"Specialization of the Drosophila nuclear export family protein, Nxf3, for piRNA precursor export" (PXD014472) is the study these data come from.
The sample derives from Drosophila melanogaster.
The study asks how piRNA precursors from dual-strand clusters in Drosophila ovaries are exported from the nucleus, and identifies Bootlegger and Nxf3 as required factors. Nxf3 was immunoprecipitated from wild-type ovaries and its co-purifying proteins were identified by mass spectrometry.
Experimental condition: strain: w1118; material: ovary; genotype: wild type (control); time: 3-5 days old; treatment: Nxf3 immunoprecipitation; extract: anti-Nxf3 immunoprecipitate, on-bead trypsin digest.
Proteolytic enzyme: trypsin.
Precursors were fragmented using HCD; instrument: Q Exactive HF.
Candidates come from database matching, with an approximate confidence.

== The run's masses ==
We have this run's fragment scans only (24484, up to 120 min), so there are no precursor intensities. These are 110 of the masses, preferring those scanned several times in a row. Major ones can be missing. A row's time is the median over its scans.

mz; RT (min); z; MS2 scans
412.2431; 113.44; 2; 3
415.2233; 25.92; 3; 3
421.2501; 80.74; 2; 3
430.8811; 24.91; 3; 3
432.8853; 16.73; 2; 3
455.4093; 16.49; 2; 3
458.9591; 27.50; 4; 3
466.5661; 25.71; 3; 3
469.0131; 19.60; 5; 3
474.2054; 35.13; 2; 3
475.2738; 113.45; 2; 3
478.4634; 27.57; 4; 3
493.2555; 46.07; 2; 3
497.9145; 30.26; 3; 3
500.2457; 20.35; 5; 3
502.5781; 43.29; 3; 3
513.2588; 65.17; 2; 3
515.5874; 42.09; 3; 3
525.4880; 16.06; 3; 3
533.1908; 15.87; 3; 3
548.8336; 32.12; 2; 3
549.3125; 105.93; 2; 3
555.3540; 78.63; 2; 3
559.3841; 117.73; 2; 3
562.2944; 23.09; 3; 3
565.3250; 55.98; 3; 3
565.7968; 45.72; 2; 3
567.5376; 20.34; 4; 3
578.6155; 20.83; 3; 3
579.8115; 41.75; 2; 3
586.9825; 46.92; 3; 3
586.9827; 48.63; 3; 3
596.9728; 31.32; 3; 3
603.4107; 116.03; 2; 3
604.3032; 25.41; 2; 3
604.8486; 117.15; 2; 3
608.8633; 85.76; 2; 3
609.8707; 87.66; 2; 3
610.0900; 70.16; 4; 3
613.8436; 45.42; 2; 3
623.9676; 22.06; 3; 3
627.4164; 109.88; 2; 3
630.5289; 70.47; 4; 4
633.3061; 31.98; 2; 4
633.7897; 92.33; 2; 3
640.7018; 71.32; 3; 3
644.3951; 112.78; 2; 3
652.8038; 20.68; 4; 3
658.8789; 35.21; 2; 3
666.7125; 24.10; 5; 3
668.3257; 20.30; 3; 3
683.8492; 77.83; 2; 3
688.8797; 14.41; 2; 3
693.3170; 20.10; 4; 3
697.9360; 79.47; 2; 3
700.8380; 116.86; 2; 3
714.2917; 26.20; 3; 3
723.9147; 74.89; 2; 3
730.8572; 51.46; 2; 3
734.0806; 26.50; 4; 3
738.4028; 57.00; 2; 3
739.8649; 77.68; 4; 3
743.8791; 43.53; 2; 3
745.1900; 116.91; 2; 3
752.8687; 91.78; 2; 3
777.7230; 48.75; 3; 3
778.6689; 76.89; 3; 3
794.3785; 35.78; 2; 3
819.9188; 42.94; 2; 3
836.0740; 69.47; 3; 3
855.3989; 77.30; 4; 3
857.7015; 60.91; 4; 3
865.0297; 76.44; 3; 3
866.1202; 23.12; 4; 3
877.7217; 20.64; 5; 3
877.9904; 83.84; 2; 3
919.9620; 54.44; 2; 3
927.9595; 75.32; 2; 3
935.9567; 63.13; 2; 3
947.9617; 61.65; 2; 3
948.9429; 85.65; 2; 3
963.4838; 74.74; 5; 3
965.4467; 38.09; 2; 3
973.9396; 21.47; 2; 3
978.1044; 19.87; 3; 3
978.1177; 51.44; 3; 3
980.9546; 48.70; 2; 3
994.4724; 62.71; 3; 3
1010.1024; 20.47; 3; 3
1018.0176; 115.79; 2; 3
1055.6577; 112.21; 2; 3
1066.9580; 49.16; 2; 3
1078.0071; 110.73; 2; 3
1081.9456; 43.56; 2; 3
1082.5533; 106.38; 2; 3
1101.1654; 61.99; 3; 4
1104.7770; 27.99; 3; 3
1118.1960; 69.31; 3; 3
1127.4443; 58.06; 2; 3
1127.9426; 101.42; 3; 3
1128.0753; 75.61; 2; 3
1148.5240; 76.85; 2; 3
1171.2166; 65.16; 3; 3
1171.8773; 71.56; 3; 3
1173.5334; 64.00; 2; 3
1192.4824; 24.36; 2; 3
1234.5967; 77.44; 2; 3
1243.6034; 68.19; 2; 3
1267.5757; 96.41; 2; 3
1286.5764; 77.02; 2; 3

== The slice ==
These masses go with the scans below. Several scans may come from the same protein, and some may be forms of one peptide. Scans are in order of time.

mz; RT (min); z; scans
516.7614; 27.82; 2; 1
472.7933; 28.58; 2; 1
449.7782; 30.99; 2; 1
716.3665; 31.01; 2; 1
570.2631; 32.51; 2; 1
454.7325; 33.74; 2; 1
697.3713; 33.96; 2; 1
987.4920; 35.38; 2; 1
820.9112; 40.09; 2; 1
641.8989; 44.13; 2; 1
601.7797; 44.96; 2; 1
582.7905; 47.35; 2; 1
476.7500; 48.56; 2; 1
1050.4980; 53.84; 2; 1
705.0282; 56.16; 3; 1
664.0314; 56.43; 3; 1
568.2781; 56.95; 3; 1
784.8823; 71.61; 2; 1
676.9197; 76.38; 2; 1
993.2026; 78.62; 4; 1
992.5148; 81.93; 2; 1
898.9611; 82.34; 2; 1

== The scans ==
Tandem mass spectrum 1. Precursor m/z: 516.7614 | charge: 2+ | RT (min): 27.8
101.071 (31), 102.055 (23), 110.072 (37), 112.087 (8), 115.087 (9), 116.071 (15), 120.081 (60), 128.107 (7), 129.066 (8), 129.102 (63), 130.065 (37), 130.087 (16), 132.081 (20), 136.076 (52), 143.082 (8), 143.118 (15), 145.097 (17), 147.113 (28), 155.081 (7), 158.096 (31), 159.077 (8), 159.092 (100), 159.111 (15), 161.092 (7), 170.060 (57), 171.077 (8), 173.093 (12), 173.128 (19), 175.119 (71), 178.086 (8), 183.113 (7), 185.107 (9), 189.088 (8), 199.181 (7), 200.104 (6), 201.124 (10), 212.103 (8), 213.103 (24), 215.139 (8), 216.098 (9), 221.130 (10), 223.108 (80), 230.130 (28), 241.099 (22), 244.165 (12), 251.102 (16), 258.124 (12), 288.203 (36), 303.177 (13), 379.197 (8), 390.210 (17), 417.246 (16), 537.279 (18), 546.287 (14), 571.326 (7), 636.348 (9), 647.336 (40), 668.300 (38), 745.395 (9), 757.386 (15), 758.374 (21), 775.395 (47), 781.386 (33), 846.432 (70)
What each peak is:
  175.119 y1 +R
  288.203 y2 +L
  417.246 y3 +E
  546.287 y4 +E
  647.336 y5 +T
  775.395 y6 +Q
  846.432 y7 +A
  258.124 b2 +WA
  757.386 y6-18
  758.374 y6-17
  379.197 y6-18^2
  230.130 a2
  101.071 immonium Q
  102.055 immonium E
  112.087 immonium R-17
  159.092 immonium W
Top hit: WAQTEELR - 99%

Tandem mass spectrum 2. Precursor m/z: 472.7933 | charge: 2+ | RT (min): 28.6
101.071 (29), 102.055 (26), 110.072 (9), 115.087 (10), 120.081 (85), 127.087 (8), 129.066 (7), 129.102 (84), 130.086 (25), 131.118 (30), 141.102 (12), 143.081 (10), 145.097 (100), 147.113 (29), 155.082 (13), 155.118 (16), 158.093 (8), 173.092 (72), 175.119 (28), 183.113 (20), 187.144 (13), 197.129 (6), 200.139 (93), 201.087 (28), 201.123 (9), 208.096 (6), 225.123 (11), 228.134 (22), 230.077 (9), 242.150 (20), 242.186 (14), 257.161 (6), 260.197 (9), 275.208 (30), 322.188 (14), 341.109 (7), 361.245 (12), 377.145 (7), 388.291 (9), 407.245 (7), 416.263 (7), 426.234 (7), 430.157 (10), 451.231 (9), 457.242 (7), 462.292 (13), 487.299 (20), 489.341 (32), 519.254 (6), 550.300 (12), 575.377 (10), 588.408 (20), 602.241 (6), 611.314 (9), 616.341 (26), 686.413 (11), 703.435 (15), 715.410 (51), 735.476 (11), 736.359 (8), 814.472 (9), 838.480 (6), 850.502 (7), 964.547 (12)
What each peak is:
  147.113 y1 +K
  260.197 y2 +I
  361.245 y3 +T
  462.292 y4 +T
  575.377 y5 +L
  703.435 y6 +Q
  242.150 b2 +LQ
  129.102 y1-18
  130.086 y1-17
  242.186 y2-18
  686.413 y6-17
  814.472 y7-17
  407.245 y7-18^2
  225.123 b2-17
  101.071 immonium Q
Top hit: LQQLTTIK - 90%

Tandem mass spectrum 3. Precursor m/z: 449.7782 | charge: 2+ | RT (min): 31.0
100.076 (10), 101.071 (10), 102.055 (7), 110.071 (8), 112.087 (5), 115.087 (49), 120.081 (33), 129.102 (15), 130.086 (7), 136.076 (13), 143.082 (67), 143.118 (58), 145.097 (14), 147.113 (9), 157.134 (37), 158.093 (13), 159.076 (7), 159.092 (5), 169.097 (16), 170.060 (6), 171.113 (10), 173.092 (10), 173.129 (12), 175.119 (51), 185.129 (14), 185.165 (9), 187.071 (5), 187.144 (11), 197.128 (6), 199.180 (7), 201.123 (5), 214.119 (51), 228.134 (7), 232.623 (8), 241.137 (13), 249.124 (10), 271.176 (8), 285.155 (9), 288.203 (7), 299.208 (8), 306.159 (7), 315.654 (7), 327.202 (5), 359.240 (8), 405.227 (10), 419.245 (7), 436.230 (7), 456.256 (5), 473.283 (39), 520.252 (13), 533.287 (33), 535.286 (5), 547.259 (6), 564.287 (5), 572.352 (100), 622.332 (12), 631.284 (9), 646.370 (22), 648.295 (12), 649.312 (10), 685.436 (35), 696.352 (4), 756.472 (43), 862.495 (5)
What each peak is:
  175.119 y1 +R
  288.203 y2 +I
  359.240 y3 +A
  473.283 y4 +N
  572.352 y5 +V
  685.436 y6 +I
  756.472 y7 +A
  143.082 b2 +AA
  214.119 b3 +A
  327.202 b4 +I
  158.093 y1-17
  271.176 y2-17
  456.256 y4-17
  115.087 a2
  299.208 a4
  157.134 int. AI-28
  185.129 int. AI
  285.155 int. VNA
  112.087 immonium R-17
Top hit: AAAIVNAIR - 99%

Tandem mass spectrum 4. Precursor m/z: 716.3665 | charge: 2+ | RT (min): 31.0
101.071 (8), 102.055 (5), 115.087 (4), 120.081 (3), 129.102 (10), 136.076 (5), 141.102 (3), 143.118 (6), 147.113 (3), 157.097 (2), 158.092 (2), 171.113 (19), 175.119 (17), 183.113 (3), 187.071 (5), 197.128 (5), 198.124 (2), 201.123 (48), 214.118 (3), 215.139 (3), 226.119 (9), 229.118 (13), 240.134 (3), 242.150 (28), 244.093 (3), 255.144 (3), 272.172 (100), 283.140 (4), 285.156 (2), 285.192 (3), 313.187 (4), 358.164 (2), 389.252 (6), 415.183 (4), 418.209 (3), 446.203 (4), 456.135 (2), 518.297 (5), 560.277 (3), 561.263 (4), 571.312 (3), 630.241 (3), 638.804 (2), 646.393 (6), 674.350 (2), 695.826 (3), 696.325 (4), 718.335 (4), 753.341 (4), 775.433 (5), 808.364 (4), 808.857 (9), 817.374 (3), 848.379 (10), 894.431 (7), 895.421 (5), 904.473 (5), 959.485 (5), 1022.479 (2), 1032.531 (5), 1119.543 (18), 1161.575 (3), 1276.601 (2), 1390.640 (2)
What each peak is:
  175.119 y1 +R
  272.172 y2 +P
  561.263 y5 +SSD
  674.350 y6 +I
  894.431 y8 +GY
  1119.543 y10 +PQ
  560.277 y10^2
  171.113 b2 +VA
  242.150 b3 +A
  313.187 b4 +A
  158.092 y1-17
  255.144 y2-17
  143.118 a2
  285.192 a4
  183.113 int. IS-18
  198.124 int. PQ-28
  201.123 int. IS
  214.118 int. AAA
  226.119 int. PQ
  240.134 int. AAP
  283.140 int. PQG
  446.203 int. PQGY
  101.071 immonium Q
  136.076 immonium Y
Top hit: VAAAPQGYISSDPR - 99%

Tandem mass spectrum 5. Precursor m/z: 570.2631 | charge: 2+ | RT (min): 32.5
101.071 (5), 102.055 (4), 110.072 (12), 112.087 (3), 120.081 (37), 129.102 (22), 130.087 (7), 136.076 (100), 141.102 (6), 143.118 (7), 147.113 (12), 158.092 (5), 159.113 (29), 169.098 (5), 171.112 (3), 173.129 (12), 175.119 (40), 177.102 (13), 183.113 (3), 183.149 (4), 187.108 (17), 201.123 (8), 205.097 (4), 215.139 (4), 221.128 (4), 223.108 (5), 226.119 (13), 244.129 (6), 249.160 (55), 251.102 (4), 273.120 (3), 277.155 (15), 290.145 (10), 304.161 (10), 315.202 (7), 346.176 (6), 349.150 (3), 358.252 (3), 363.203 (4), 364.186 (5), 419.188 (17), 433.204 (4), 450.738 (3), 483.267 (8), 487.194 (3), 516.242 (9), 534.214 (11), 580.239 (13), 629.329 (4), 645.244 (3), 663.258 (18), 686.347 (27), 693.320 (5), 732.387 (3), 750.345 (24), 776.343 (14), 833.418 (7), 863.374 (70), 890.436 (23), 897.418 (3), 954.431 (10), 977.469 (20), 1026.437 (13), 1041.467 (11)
What each peak is:
  175.119 y1 +R
  290.145 y2 +D
  419.188 y3 +E
  534.214 y4 +D
  663.258 y5 +E
  776.343 y6 +L
  863.374 y7 +S
  1026.437 y8 +Y
  277.155 b2 +LY
  364.186 b3 +S
  158.092 y1-17
  273.120 y2-17
  645.244 y5-18
  346.176 b3-18
  249.160 a2
  173.129 int. SL-28
  183.113 int. SL-18
  201.123 int. SL
  223.108 int. YS-28
  251.102 int. YS
  102.055 immonium E
  112.087 immonium R-17
  136.076 immonium Y
Top hit: LYSLEDEDR - 99%

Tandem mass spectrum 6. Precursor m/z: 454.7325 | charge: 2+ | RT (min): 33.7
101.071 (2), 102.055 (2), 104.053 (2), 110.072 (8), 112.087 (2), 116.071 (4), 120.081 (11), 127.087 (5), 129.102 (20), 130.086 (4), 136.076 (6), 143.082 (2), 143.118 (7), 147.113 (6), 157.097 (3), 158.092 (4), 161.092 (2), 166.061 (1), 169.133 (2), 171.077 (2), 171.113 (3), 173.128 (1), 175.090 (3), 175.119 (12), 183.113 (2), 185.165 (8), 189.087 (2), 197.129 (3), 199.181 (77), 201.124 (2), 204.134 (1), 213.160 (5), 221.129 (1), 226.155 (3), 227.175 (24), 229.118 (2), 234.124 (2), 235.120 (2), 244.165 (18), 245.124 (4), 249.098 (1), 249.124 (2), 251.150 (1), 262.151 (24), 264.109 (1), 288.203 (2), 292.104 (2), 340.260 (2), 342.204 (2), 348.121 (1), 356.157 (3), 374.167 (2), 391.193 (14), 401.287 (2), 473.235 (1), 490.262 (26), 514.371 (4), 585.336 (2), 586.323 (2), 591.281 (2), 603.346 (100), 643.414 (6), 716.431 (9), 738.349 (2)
What each peak is:
  147.113 y1 +K
  244.165 y2 +P
  591.281 y5 +TMD
  738.349 y6 +F
  171.113 b2 +VA
  129.102 y1-18
  130.086 y1-17
  226.155 y2-18
  143.118 a2
  104.053 immonium M
  120.081 immonium F
Top hit: VAFTMDPK - 90%

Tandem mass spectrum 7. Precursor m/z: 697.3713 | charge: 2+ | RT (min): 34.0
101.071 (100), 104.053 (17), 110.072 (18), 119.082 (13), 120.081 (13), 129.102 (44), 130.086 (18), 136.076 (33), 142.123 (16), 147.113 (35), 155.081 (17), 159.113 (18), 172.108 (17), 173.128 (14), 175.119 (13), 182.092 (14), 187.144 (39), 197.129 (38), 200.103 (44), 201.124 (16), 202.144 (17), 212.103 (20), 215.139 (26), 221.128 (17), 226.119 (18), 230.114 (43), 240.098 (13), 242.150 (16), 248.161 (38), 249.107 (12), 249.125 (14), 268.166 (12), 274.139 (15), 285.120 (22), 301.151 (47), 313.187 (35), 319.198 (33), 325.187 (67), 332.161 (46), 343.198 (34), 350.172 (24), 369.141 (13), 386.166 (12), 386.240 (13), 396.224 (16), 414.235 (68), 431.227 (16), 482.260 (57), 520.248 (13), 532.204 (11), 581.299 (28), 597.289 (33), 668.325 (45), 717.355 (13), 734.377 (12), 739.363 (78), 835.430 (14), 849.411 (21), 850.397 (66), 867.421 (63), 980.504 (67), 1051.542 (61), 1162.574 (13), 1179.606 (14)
What each peak is:
  147.113 y1 +K
  248.161 y2 +T
  319.198 y3 +A
  482.260 y4 +Y
  597.289 y5 +D
  668.325 y6 +A
  739.363 y7 +A
  867.421 y8 +Q
  980.504 y9 +I
  1051.542 y10 +A
  1179.606 y11 +Q
  215.139 b2 +LT
  343.198 b3 +Q
  414.235 b4 +A
  129.102 y1-18
  130.086 y1-17
  849.411 y8-18
  850.397 y8-17
  1162.574 y11-17
  581.299 y11-18^2
  197.129 b2-18
  325.187 b3-18
  396.224 b4-18
  187.144 a2
  386.240 a4
  172.108 int. QA-28
  200.103 int. QA
  212.103 int. TQ-18
  230.114 int. TQ
  242.150 int. IQ
  301.151 int. TQA
  313.187 int. QAI
  386.166 int. QAAD
  101.071 immonium Q
  136.076 immonium Y
Top hit: LTQAIQAADYATK - 99%

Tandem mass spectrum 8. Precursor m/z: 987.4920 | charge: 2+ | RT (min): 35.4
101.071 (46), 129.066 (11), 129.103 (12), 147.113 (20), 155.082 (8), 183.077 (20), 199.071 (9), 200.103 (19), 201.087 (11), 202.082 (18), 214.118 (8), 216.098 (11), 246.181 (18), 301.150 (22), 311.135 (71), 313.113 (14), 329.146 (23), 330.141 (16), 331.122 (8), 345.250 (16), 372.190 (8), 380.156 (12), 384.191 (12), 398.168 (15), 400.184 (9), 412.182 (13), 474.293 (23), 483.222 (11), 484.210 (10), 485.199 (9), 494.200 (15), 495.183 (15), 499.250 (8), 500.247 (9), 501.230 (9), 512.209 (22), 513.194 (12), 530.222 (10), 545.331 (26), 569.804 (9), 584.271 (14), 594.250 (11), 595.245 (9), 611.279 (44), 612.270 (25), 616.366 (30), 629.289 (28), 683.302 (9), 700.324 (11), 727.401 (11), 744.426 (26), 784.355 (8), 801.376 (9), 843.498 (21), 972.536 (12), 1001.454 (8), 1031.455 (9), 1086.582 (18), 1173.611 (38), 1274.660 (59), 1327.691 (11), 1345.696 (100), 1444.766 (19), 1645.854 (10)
What each peak is:
  147.113 y1 +K
  246.181 y2 +V
  345.250 y3 +V
  474.293 y4 +E
  545.331 y5 +A
  616.366 y6 +A
  744.426 y7 +Q
  843.498 y8 +V
  972.536 y9 +E
  1086.582 y10 +N
  1173.611 y11 +S
  1274.660 y12 +T
  1345.696 y13 +A
  1444.766 y14 +V
  1645.854 y16 +SN
  201.087 b2 +EA
  329.146 b3 +Q
  530.222 b5 +SN
  629.289 b6 +V
  700.324 b7 +A
  801.376 b8 +T
  129.103 y1-18
  727.401 y7-17
  1327.691 y13-18
  183.077 b2-18
  311.135 b3-18
  398.168 b4-18
  512.209 b5-18
  513.194 b5-17
  611.279 b6-18
  683.302 b7-17
  784.355 b8-17
  301.150 a3
  200.103 int. AQ
  202.082 int. SN
  214.118 int. NV
  216.098 int. QS
  313.113 int. SNE-18
  330.141 int. QSN
  331.122 int. SNE
  372.190 int. SNVA
  400.184 int. QAAE
  101.071 immonium Q
Top hit: EAQSNVATSNEVQAAEVVK - 99%

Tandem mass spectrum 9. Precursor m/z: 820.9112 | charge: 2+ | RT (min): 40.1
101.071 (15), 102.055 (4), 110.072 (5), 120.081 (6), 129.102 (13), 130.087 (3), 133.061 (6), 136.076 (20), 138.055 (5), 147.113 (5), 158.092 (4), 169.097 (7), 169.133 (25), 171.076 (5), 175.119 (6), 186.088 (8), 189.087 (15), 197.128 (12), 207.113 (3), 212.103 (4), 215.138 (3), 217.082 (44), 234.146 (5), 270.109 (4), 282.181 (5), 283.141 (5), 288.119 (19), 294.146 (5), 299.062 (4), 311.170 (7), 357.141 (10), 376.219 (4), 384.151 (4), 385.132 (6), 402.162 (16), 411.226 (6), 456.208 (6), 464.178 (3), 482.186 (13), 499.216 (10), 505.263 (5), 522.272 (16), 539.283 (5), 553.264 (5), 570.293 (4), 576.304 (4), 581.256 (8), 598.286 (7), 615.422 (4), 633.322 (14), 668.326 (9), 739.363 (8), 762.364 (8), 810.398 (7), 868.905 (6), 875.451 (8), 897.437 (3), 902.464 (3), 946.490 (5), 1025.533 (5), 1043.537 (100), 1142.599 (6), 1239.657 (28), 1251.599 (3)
What each peak is:
  147.113 y1 +K
  234.146 y2 +S
  376.219 y4 +AA
  505.263 y5 +E
  576.304 y6 +A
  633.322 y7 +G
  762.364 y8 +E
  875.451 y9 +L
  946.490 y10 +A
  1043.537 y11 +P
  522.272 y11^2
  1142.599 y12 +V
  1239.657 y13 +P
  217.082 b2 +SE
  288.119 b3 +A
  402.162 b4 +N
  499.216 b5 +P
  598.286 b6 +V
  129.102 y1-18
  130.087 y1-17
  1025.533 y11-18
  270.109 b3-18
  384.151 b4-18
  385.132 b4-17
  482.186 b5-17
  581.256 b6-17
  189.087 a2
  570.293 a6
  158.092 int. AN-28
  169.097 int. PA
  169.133 int. PV-28
  186.088 int. AN
  197.128 int. PV
  212.103 int. NP
  282.181 int. PAL
  283.141 int. ANP
  311.170 int. NPV
  411.226 int. PALE
  539.283 int. PALEGA
  102.055 immonium E
Top hit: SEANPVPALEGAEAASK - 99%

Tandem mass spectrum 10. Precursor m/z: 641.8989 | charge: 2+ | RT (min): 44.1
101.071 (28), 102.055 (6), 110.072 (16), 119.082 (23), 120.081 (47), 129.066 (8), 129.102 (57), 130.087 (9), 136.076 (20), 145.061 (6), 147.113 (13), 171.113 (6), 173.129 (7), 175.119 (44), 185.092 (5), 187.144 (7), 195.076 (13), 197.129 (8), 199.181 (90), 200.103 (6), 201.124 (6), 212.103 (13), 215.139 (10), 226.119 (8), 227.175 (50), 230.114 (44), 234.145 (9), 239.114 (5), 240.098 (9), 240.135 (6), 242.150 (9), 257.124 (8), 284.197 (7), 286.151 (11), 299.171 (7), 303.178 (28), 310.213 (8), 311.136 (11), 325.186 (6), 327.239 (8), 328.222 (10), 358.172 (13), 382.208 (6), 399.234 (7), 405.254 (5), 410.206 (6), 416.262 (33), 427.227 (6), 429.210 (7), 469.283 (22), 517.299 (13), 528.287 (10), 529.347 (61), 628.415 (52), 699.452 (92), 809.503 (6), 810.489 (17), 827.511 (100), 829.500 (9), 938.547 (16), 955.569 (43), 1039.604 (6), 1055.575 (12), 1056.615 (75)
What each peak is:
  175.119 y1 +R
  303.178 y2 +Q
  416.262 y3 +L
  529.347 y4 +L
  628.415 y5 +V
  699.452 y6 +A
  827.511 y7 +Q
  955.569 y8 +Q
  1056.615 y9 +T
  227.175 b2 +LL
  328.222 b3 +T
  286.151 y2-17
  399.234 y3-17
  810.489 y7-17
  938.547 y8-17
  310.213 b3-18
  199.181 a2
  171.113 int. AV
  187.144 int. LT-28
  197.129 int. LT-18
  200.103 int. QA
  212.103 int. TQ-18
  215.139 int. LT
  230.114 int. TQ
  242.150 int. LQ
  257.124 int. QQ
  284.197 int. AVL
  299.171 int. QAV
  358.172 int. TQQ
  427.227 int. QQAV
  429.210 int. TQQA
  101.071 immonium Q
Top hit: LLTQQAVLLQR - 99%

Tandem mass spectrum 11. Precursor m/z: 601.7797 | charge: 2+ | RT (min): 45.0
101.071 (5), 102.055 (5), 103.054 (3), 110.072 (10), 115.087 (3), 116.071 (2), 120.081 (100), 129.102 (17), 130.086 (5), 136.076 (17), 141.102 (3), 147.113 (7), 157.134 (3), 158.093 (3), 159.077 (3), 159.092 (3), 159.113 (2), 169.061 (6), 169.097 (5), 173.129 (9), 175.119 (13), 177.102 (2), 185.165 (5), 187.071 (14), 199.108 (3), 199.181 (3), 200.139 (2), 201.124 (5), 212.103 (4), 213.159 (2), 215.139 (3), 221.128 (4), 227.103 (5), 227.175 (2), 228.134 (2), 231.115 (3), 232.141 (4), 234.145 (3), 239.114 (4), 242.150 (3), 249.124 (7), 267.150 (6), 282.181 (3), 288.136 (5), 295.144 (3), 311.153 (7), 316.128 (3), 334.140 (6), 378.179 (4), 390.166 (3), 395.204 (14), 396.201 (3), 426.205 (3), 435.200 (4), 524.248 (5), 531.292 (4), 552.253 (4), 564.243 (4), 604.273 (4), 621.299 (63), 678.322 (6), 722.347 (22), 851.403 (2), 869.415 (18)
What each peak is:
  175.119 y1 +R
  232.141 y2 +G
  395.204 y3 +Y
  524.248 y4 +E
  621.299 y5 +P
  311.153 y5^2
  722.347 y6 +T
  869.415 y7 +F
  187.071 b2 +EG
  334.140 b3 +F
  158.093 y1-17
  378.179 y3-17
  604.273 y5-17
  851.403 y7-18
  426.205 y7-18^2
  169.061 b2-18
  316.128 b3-18
  564.243 b5-18
  102.055 a1
  159.077 a2
  199.108 int. TP
  221.128 int. FT-28
  227.103 int. PE
  231.115 int. FT-18
  249.124 int. FT
  267.150 int. FF-28
  295.144 int. FF
  390.166 int. PEY
  120.081 immonium F
  136.076 immonium Y
Top hit: EGFFTPEYGR - 99%

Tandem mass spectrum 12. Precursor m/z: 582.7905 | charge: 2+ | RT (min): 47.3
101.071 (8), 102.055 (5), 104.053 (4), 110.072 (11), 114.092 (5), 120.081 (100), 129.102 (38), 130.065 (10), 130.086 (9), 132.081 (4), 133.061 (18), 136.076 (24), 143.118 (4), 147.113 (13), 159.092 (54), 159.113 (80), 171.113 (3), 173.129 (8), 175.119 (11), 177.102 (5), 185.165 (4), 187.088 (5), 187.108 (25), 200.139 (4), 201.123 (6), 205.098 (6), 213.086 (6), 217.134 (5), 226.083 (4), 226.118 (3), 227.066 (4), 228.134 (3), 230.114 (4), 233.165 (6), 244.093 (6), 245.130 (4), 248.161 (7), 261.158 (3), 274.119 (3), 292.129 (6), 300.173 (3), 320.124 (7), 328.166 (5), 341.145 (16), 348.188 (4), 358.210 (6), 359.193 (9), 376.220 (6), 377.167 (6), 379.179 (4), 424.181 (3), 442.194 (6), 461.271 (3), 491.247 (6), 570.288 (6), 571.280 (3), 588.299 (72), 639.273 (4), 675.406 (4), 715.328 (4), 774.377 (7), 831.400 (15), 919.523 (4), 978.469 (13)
What each peak is:
  147.113 y1 +K
  248.161 y2 +T
  376.220 y3 +Q
  491.247 y4 +D
  588.299 y5 +P
  774.377 y6 +W
  831.400 y7 +G
  978.469 y8 +F
  187.108 b2 +SV
  129.102 y1-18
  130.086 y1-17
  358.210 y3-18
  359.193 y3-17
  570.288 y5-18
  379.179 y6-17^2
  159.113 a2
  177.102 int. FG-28
  205.098 int. FG
  213.086 int. PD
  230.114 int. QT
  244.093 int. DQ
  341.145 int. PDQ
  442.194 int. PDQT
  101.071 immonium Q
  120.081 immonium F
  159.092 immonium W
Top hit: SVFGWPDQTK - 99%

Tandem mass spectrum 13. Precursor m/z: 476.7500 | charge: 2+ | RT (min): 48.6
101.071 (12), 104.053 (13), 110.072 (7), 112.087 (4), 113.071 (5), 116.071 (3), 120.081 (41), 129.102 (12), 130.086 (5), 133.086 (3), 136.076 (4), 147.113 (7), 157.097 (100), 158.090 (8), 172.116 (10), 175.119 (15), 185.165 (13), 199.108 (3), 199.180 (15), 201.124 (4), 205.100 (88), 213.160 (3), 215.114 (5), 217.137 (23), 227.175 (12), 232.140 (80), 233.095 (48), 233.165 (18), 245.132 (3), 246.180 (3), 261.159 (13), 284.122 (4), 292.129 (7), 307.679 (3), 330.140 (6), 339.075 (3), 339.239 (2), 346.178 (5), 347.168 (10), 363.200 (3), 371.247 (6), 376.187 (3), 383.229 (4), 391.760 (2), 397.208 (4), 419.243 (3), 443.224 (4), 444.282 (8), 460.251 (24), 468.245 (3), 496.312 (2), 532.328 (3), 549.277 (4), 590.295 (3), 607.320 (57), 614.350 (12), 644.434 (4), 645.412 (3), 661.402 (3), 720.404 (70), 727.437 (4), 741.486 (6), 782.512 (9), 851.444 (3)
What each peak is:
  175.119 y1 +R
  232.140 y2 +G
  347.168 y3 +D
  460.251 y4 +L
  607.320 y5 +F
  720.404 y6 +L
  851.444 y7 +M
  233.095 b2 +TM
  346.178 b3 +L
  158.090 y1-17
  215.114 y2-17
  330.140 y3-17
  443.224 y4-17
  590.295 y5-17
  205.100 a2
  217.137 int. ML-28
  233.165 int. LF-28
  245.132 int. ML
  261.159 int. LF
  376.187 int. FLD
  104.053 immonium M
  112.087 immonium R-17
  120.081 immonium F
Top hit: TMLFLDGR - 99%

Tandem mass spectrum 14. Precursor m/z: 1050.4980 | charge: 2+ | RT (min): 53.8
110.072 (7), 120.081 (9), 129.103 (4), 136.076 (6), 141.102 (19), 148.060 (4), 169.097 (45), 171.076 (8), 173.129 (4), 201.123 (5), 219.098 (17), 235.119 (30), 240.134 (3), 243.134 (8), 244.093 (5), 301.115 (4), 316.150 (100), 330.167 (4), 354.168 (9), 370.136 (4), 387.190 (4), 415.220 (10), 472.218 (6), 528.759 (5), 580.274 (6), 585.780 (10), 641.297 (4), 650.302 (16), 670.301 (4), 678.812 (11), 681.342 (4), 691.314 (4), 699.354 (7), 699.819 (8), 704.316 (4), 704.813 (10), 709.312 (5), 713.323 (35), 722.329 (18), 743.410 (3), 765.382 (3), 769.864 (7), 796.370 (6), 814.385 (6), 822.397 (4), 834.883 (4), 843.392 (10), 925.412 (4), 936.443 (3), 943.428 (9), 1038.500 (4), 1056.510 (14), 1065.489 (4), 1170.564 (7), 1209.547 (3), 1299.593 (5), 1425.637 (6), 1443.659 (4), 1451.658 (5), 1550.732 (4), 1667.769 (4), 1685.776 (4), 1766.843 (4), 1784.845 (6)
What each peak is:
  148.060 y1 +E
  219.098 y2 +A
  316.150 y3 +P
  415.220 y4 +V
  235.119 b2 +HP
  699.354 b6
  814.385 b7 +D
  943.428 b8 +E
  1056.510 b9 +L
  528.759 b9^2
  1170.564 b10 +N
  585.780 b10^2
  1299.593 b11 +E
  650.302 b11^2
  678.812 b12^2 +G
  1443.659 b13 +S
  722.329 b13^2
  1685.776 b15 +IE
  843.392 b15^2
  1784.845 b16 +V
  354.168 b3-18
  681.342 b6-18
  796.370 b7-18
  925.412 b8-18
  1038.500 b9-18
  641.297 b11-18^2
  670.301 b12-17^2
  1425.637 b13-18
  713.323 b13-18^2
  769.864 b14-18^2
  1667.769 b15-18
  834.883 b15-17^2
  1766.843 b16-18
  141.102 int. PA-28
  169.097 int. PA
  173.129 int. SI-28
  201.123 int. SI
  243.134 int. EL
  244.093 int. NE
  301.115 int. NEG
  330.167 int. SIE
  387.190 int. EGSI
  110.072 immonium H
Top hit: HPHDVIDELNEGSIEVPAE - 99%

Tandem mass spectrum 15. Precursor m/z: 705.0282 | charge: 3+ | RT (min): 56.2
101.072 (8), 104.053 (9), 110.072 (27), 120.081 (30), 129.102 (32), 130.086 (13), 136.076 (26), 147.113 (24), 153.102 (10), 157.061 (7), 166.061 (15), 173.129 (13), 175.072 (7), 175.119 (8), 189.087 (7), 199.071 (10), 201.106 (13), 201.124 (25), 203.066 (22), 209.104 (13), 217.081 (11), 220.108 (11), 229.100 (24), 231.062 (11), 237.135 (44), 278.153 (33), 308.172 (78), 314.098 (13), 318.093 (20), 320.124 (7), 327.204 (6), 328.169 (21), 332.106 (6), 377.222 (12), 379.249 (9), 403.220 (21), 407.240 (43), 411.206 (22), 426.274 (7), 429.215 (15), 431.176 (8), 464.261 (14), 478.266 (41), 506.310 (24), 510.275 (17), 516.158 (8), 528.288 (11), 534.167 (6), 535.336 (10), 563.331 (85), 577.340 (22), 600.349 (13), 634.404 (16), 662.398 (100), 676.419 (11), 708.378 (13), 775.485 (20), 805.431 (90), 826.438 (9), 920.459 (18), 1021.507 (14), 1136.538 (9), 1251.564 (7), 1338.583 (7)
What each peak is:
  147.113 y1 +K
  278.153 y2 +M
  377.222 y3 +V
  478.266 y4 +T
  577.340 y5 +V
  708.378 y6 +M
  805.431 y7 +P
  403.220 y7^2
  920.459 y8 +D
  1021.507 y9 +T
  1136.538 y10 +D
  1251.564 y11 +D
  1338.583 y12 +S
  237.135 b2 +VH
  308.172 b3 +A
  407.240 b4 +V
  506.310 b5 +V
  563.331 b6 +G
  662.398 b7 +V
  775.485 b8 +L
  129.102 y1-18
  130.086 y1-17
  535.336 a6
  634.404 a7
  173.129 int. LS-28
  175.072 int. SD-28
  189.087 int. DT-28
  199.071 int. DT-18
  201.106 int. PM-28
  201.124 int. LS
  203.066 int. SD
  209.104 int. HA
  217.081 int. DT
  229.100 int. PM
  231.062 int. DD
  314.098 int. DDT-18
  318.093 int. SDD
  327.204 int. AVVG
  328.169 int. PMV
  332.106 int. DDT
  429.215 int. PMVT
  431.176 int. LSDD
  528.288 int. PMVTV
  104.053 immonium M
  110.072 immonium H
Top hit: VHAVVGVLSDDTDPMVTVMK - 99%

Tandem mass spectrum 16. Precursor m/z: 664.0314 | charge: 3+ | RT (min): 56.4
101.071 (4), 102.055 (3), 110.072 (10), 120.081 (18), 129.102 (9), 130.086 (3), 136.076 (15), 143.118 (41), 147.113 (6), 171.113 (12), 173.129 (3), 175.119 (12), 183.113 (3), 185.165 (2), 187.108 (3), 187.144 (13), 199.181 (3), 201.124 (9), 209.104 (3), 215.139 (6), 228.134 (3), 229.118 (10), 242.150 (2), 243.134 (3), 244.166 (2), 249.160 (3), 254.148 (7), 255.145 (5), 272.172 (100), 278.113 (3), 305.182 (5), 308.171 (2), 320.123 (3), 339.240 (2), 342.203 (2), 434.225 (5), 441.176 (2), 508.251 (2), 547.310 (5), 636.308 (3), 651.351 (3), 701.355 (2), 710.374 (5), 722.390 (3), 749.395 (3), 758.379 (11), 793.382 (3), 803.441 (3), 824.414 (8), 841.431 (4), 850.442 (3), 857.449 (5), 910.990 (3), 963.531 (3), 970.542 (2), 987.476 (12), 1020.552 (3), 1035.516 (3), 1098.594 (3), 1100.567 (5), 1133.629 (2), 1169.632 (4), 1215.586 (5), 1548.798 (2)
What each peak is:
  175.119 y1 +R
  272.172 y2 +P
  701.355 y6
  758.379 y7 +G
  857.449 y8 +V
  970.542 y9 +L
  1098.594 y10 +Q
  1169.632 y11 +A
  171.113 b2 +GI
  1020.552 b10
  1133.629 b11 +L
  255.145 y2-17
  254.148 b3-18
  803.441 b8-18
  143.118 a2
  244.166 a3
  187.144 int. IT-28
  201.124 int. LD-28
  209.104 int. HA
  215.139 int. IT
  228.134 int. NL
  229.118 int. LD
  242.150 int. QL
  243.134 int. LE
  308.171 int. GLH
  101.071 immonium Q
  102.055 immonium E
  110.072 immonium H
Top hit: GITLEGLHAQLVGSNLDPR - 99%

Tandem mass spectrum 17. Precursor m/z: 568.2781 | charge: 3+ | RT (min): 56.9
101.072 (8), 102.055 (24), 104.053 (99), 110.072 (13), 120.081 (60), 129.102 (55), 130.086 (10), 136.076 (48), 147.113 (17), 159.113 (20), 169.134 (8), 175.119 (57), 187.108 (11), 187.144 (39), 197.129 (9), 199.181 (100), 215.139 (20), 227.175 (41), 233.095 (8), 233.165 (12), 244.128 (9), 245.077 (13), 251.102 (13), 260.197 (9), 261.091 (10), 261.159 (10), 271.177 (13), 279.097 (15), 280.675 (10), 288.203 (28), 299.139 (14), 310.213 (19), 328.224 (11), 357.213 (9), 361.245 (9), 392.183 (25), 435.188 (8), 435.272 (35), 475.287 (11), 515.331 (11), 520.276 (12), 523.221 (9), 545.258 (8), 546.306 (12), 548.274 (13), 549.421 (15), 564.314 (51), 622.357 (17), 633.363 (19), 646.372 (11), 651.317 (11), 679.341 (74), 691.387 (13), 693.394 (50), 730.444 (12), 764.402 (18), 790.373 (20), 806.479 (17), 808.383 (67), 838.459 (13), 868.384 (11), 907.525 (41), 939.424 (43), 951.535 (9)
What each peak is:
  175.119 y1 +R
  288.203 y2 +I
  435.272 y3 +F
  564.314 y4 +E
  679.341 y5 +D
  808.383 y6 +E
  939.424 y7 +M
  357.213 b3 +IKD
  520.276 b4 +Y
  633.363 b5 +L
  764.402 b6 +M
  271.177 y2-17
  546.306 y4-18
  790.373 y6-18
  233.095 int. ME-28
  233.165 int. FI-28
  244.128 int. KD
  245.077 int. ED
  251.102 int. DY-28
  261.091 int. ME
  261.159 int. FI
  279.097 int. DY
  392.183 int. DYL
  523.221 int. DYLM
  102.055 immonium E
  104.053 immonium M
  120.081 immonium F
  136.076 immonium Y
Top hit: IKDYLMMEDEFIR - 99%
Probable second peptide in the scan: LLTIAFNTLK (2+, m/z 567.35): y1 147.113, b2 227.175, y2 260.197, b3 328.224, y3 361.245, y4 475.287, y5 622.357, y6 693.394, y7 806.479, y8 907.525

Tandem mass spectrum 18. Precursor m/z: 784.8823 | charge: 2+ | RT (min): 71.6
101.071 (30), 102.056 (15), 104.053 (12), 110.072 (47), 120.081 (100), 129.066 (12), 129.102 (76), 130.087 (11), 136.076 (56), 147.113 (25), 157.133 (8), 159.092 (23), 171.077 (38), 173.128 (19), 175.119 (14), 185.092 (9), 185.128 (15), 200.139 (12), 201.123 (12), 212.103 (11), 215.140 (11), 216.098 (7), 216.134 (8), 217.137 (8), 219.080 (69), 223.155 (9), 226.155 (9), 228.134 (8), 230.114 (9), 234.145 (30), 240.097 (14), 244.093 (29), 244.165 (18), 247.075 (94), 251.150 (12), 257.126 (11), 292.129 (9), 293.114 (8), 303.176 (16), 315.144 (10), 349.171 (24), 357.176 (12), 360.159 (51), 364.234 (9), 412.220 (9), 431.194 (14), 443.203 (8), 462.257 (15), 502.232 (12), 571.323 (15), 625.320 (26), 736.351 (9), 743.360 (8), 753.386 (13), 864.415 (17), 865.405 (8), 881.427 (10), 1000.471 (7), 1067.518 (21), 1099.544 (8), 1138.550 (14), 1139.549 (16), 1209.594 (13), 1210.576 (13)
What each peak is:
  147.113 y1 +K
  234.145 y2 +S
  349.171 y3 +D
  462.257 y4 +I
  625.320 y5 +Y
  753.386 y6 +Q
  881.427 y7 +Q
  1067.518 y8 +W
  1138.550 y9 +A
  1209.594 y10 +A
  247.075 b2 +DM
  360.159 b3 +L
  431.194 b4 +A
  502.232 b5 +A
  129.102 y1-18
  130.087 y1-17
  216.134 y2-18
  736.351 y6-17
  864.415 y7-17
  219.080 a2
  157.133 int. LA-28
  185.128 int. LA
  257.126 int. QQ
  292.129 int. QY
  315.144 int. WQ
  443.203 int. WQQ
  101.071 immonium Q
  104.053 immonium M
  136.076 immonium Y
  159.092 immonium W
  1139.549 y9+i
Top hit: DMLAAWQQYIDSK - 90%

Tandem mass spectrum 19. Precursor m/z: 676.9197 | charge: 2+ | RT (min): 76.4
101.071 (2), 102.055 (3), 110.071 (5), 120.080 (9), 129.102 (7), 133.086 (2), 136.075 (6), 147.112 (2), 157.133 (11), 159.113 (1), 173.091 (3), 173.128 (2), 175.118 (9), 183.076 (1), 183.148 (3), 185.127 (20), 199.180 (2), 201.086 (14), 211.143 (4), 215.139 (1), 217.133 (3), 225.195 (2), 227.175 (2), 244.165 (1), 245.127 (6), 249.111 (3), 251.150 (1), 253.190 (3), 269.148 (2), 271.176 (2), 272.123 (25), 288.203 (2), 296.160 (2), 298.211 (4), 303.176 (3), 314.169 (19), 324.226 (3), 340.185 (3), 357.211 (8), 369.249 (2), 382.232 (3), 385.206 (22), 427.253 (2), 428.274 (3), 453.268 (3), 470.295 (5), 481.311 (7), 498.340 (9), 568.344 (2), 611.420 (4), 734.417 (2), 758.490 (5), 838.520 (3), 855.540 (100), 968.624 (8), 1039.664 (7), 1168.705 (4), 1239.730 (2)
What each peak is:
  175.118 y1 +R
  288.203 y2 +L
  498.340 y4 +PL
  611.420 y5 +L
  758.490 y6 +F
  855.540 y7 +P
  428.274 y7^2
  968.624 y8 +L
  1039.664 y9 +A
  1168.705 y10 +E
  1239.730 y11 +A
  185.127 b2 +IA
  314.169 b3 +E
  385.206 b4 +A
  271.176 y2-17
  481.311 y4-17
  838.520 y7-17
  296.160 b3-18
  157.133 a2
  357.211 a4
  173.091 int. AE-28
  183.076 int. AE-18
  183.148 int. LP-28
  199.180 int. LL-28
  201.086 int. AE
  211.143 int. LP
  217.133 int. PF-28
  227.175 int. LL
  245.127 int. PF
  272.123 int. AEA
  324.226 int. LPL
  568.344 int. PFLPL
  102.055 immonium E
  120.080 immonium F
Top hit: IAEALPFLPLLR - 99%

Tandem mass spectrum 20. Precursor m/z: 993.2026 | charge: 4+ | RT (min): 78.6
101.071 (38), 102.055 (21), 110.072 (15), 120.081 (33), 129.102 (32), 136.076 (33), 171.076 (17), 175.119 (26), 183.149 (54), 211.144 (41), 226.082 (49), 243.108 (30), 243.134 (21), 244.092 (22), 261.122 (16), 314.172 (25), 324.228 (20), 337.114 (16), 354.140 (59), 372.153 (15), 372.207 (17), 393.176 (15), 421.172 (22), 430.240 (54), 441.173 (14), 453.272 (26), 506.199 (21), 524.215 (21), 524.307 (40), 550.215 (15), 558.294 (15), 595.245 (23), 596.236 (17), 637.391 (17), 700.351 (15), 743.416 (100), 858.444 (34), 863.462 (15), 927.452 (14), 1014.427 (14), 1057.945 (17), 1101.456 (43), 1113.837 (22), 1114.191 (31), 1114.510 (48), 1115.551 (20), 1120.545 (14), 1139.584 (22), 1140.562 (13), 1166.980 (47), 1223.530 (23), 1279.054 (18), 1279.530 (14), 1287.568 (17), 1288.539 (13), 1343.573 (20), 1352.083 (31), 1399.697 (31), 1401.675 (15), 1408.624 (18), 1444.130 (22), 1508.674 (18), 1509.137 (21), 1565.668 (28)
What each peak is:
  175.119 y1 +R
  430.240 y4 +PAS
  558.294 y5 +Q
  743.416 y7 +GK
  372.207 y7^2
  858.444 y8 +N(deam)
  1115.551 y10 +QE
  1014.427 y18^2
  1057.945 y19^2 +S
  1101.456 y20^2 +S
  1166.980 y21^2 +M
  1223.530 y22^2 +L
  1287.568 y23^2 +Q
  1352.083 y24^2 +E
  1408.624 y25^2 +I
  1444.130 y26^2 +A
  1508.674 y27^2 +E
  1113.837 y30^3 +PIL
  244.092 b2 +EN
  372.153 b3 +Q
  1279.054 y23-17^2
  1343.573 y24-17^2
  226.082 b2-18
  354.140 b3-18
  441.173 b4-18
  102.055 a1
  183.149 int. PI-28
  211.144 int. PI
  243.108 int. NQ
  243.134 int. LE
  314.172 int. LEA
  324.228 int. PIL
  453.272 int. PILE
  524.307 int. PILEA
  637.391 int. PILEAI
  101.071 immonium Q
  110.072 immonium H
Top hit: ENQSTAPILEAIEQLMSSGEEHSEEDQEN(deam)GKQPASR - 99%

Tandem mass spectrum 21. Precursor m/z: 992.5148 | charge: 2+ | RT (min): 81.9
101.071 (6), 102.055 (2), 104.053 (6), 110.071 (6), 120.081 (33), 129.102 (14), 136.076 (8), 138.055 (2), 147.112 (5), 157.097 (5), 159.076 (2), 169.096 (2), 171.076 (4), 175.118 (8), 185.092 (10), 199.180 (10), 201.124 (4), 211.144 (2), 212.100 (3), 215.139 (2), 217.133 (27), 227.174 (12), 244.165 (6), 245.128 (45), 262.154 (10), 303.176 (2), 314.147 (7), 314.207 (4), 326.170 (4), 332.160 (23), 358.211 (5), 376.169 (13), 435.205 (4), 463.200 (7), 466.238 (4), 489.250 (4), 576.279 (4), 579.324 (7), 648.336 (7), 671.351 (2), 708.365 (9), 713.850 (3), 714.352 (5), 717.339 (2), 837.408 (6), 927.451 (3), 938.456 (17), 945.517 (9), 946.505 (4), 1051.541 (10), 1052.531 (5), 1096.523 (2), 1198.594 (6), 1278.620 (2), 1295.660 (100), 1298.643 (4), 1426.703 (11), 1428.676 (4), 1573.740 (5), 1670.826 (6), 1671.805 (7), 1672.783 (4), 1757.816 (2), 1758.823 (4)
What each peak is:
  175.118 y1 +R
  303.176 y2 +Q
  466.238 y3 +Y
  579.324 y4 +L
  708.365 y5 +E
  837.408 y6 +E
  938.456 y7 +T
  1051.541 y8 +I
  1295.660 y10 +PF
  648.336 y10^2
  1426.703 y11 +M
  713.850 y11^2
  1670.826 y13 +PF
  227.174 b2 +LL
  314.207 b3 +S
  927.451 y15-17^2
  671.351 b6-18
  199.180 a2
  157.097 int. SP-28
  185.092 int. SP
  201.124 int. LS
  215.139 int. IT
  217.133 int. PF-28
  245.128 int. PF
  314.147 int. SPF-18
  332.160 int. SPF
  358.211 int. PFI
  376.169 int. PFM
  463.200 int. SPFM
  489.250 int. MPFI
  717.339 int. PFITEE
  101.071 immonium Q
  102.055 immonium E
  104.053 immonium M
  120.081 immonium F
  136.076 immonium Y
  714.352 y11^2+i
Top hit: LLSPFMPFITEELYQR - 99%

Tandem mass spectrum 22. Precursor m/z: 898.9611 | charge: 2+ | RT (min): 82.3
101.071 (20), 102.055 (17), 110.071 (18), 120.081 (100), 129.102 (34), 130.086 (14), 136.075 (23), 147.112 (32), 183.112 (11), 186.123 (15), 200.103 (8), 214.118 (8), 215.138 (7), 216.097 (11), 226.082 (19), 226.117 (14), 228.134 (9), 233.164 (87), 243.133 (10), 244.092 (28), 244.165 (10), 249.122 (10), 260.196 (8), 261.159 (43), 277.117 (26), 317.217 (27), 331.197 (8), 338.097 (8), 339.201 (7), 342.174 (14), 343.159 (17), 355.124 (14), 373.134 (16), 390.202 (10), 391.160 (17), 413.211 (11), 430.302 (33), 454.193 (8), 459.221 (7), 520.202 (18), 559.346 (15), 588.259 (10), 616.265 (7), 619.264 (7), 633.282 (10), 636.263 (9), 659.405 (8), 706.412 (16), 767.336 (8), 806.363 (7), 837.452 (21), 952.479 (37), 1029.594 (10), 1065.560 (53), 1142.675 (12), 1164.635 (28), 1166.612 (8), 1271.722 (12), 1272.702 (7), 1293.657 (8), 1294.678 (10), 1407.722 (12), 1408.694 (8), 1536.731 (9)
What each peak is:
  147.112 y1 +K
  260.196 y2 +I
  317.217 y3 +G
  430.302 y4 +L
  559.346 y5 +E
  706.412 y6 +F
  837.452 y7 +M
  952.479 y8 +D
  1065.560 y9 +L
  1164.635 y10 +V
  1407.722 y12 +NE
  261.159 b2 +IF
  390.202 b3 +E
  633.282 b5 +NE
  129.102 y1-18
  130.086 y1-17
  616.265 b5-17
  233.164 a2
  215.138 int. EL-28
  216.097 int. EN-28
  226.082 int. EN-18
  243.133 int. EL
  244.092 int. EN
  249.122 int. FE-28
  277.117 int. FE
  343.159 int. NEV
  355.124 int. ENE-18
  373.134 int. ENE
  391.160 int. FEN
  520.202 int. FENE
  102.055 immonium E
  120.081 immonium F
Top hit: IFENEVLDMFELGIK - 99%

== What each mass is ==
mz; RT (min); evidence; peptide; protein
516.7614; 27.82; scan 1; WAQTEELR; Non3
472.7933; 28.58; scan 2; LQQLTTIK; clu
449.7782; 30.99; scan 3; AAAIVNAIR; clu
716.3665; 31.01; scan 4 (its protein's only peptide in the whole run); VAAAPQGYISSDPR; spn-E (rests on one peptide)
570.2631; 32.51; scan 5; LYSLEDEDR; Mybbp1A
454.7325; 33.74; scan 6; VAFTMDPK; ValRS
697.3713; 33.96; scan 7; LTQAIQAADYATK; ValRS
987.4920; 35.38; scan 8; EAQSNVATSNEVQAAEVVK; clu
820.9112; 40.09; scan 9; SEANPVPALEGAEAASK; clu
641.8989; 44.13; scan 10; LLTQQAVLLQR; clu
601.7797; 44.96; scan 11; EGFFTPEYGR; ValRS
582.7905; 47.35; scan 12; SVFGWPDQTK; ValRS
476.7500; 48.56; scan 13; TMLFLDGR; Non3
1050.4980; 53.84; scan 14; HPHDVIDELNEGSIEVPAE; RpL12
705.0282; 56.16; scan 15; VHAVVGVLSDDTDPMVTVMK; Rpt2
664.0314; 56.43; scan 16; GITLEGLHAQLVGSNLDPR; ValRS
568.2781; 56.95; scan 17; IKDYLMMEDEFIR; Rpt2
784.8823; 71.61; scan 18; DMLAAWQQYIDSK; Mybbp1A
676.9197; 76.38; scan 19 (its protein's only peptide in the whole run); IAEALPFLPLLR; RanGAP (rests on one peptide)
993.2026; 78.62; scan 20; ENQSTAPILEAIEQLMSSGEEHSEEDQEN(deam)GKQPASR; Mybbp1A
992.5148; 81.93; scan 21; LLSPFMPFITEELYQR; ValRS
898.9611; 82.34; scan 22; IFENEVLDMFELGIK; Non3

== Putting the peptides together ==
- Scans 1, 13 and 22: 3 peptides of Ribosome production factor 2 homolog (Non3, Q9VEB3). These scans cover residues 31-38, 107-121 and 149-156 of its 320 residues.
- Scans 2, 3, 8, 9 and 10: 5 peptides of Protein clueless (clu, A1ZAB5). These scans cover residues 717-724, 729-745, 775-802 and 1321-1331 of its 1448 residues.
- Scans 5, 18 and 20: 3 peptides of Myb-binding protein 1A (Mybbp1A, Q9W5E4). These scans cover residues 324-336, 473-481 and 906-941 of its 1133 residues.
- Scans 6, 7, 11, 12, 16 and 21: 6 peptides of Valine--tRNA ligase (ValRS, A0A0B4KF06). These scans cover residues 110-119, 237-244, 597-606, 677-695, 857-872 and 1010-1022 of its 1055 residues.
- Scans 15 and 17: 2 peptides of 26S proteasome regulatory subunit 4 (Rpt2, P48601). These scans cover residues 67-79 and 155-174 of its 439 residues.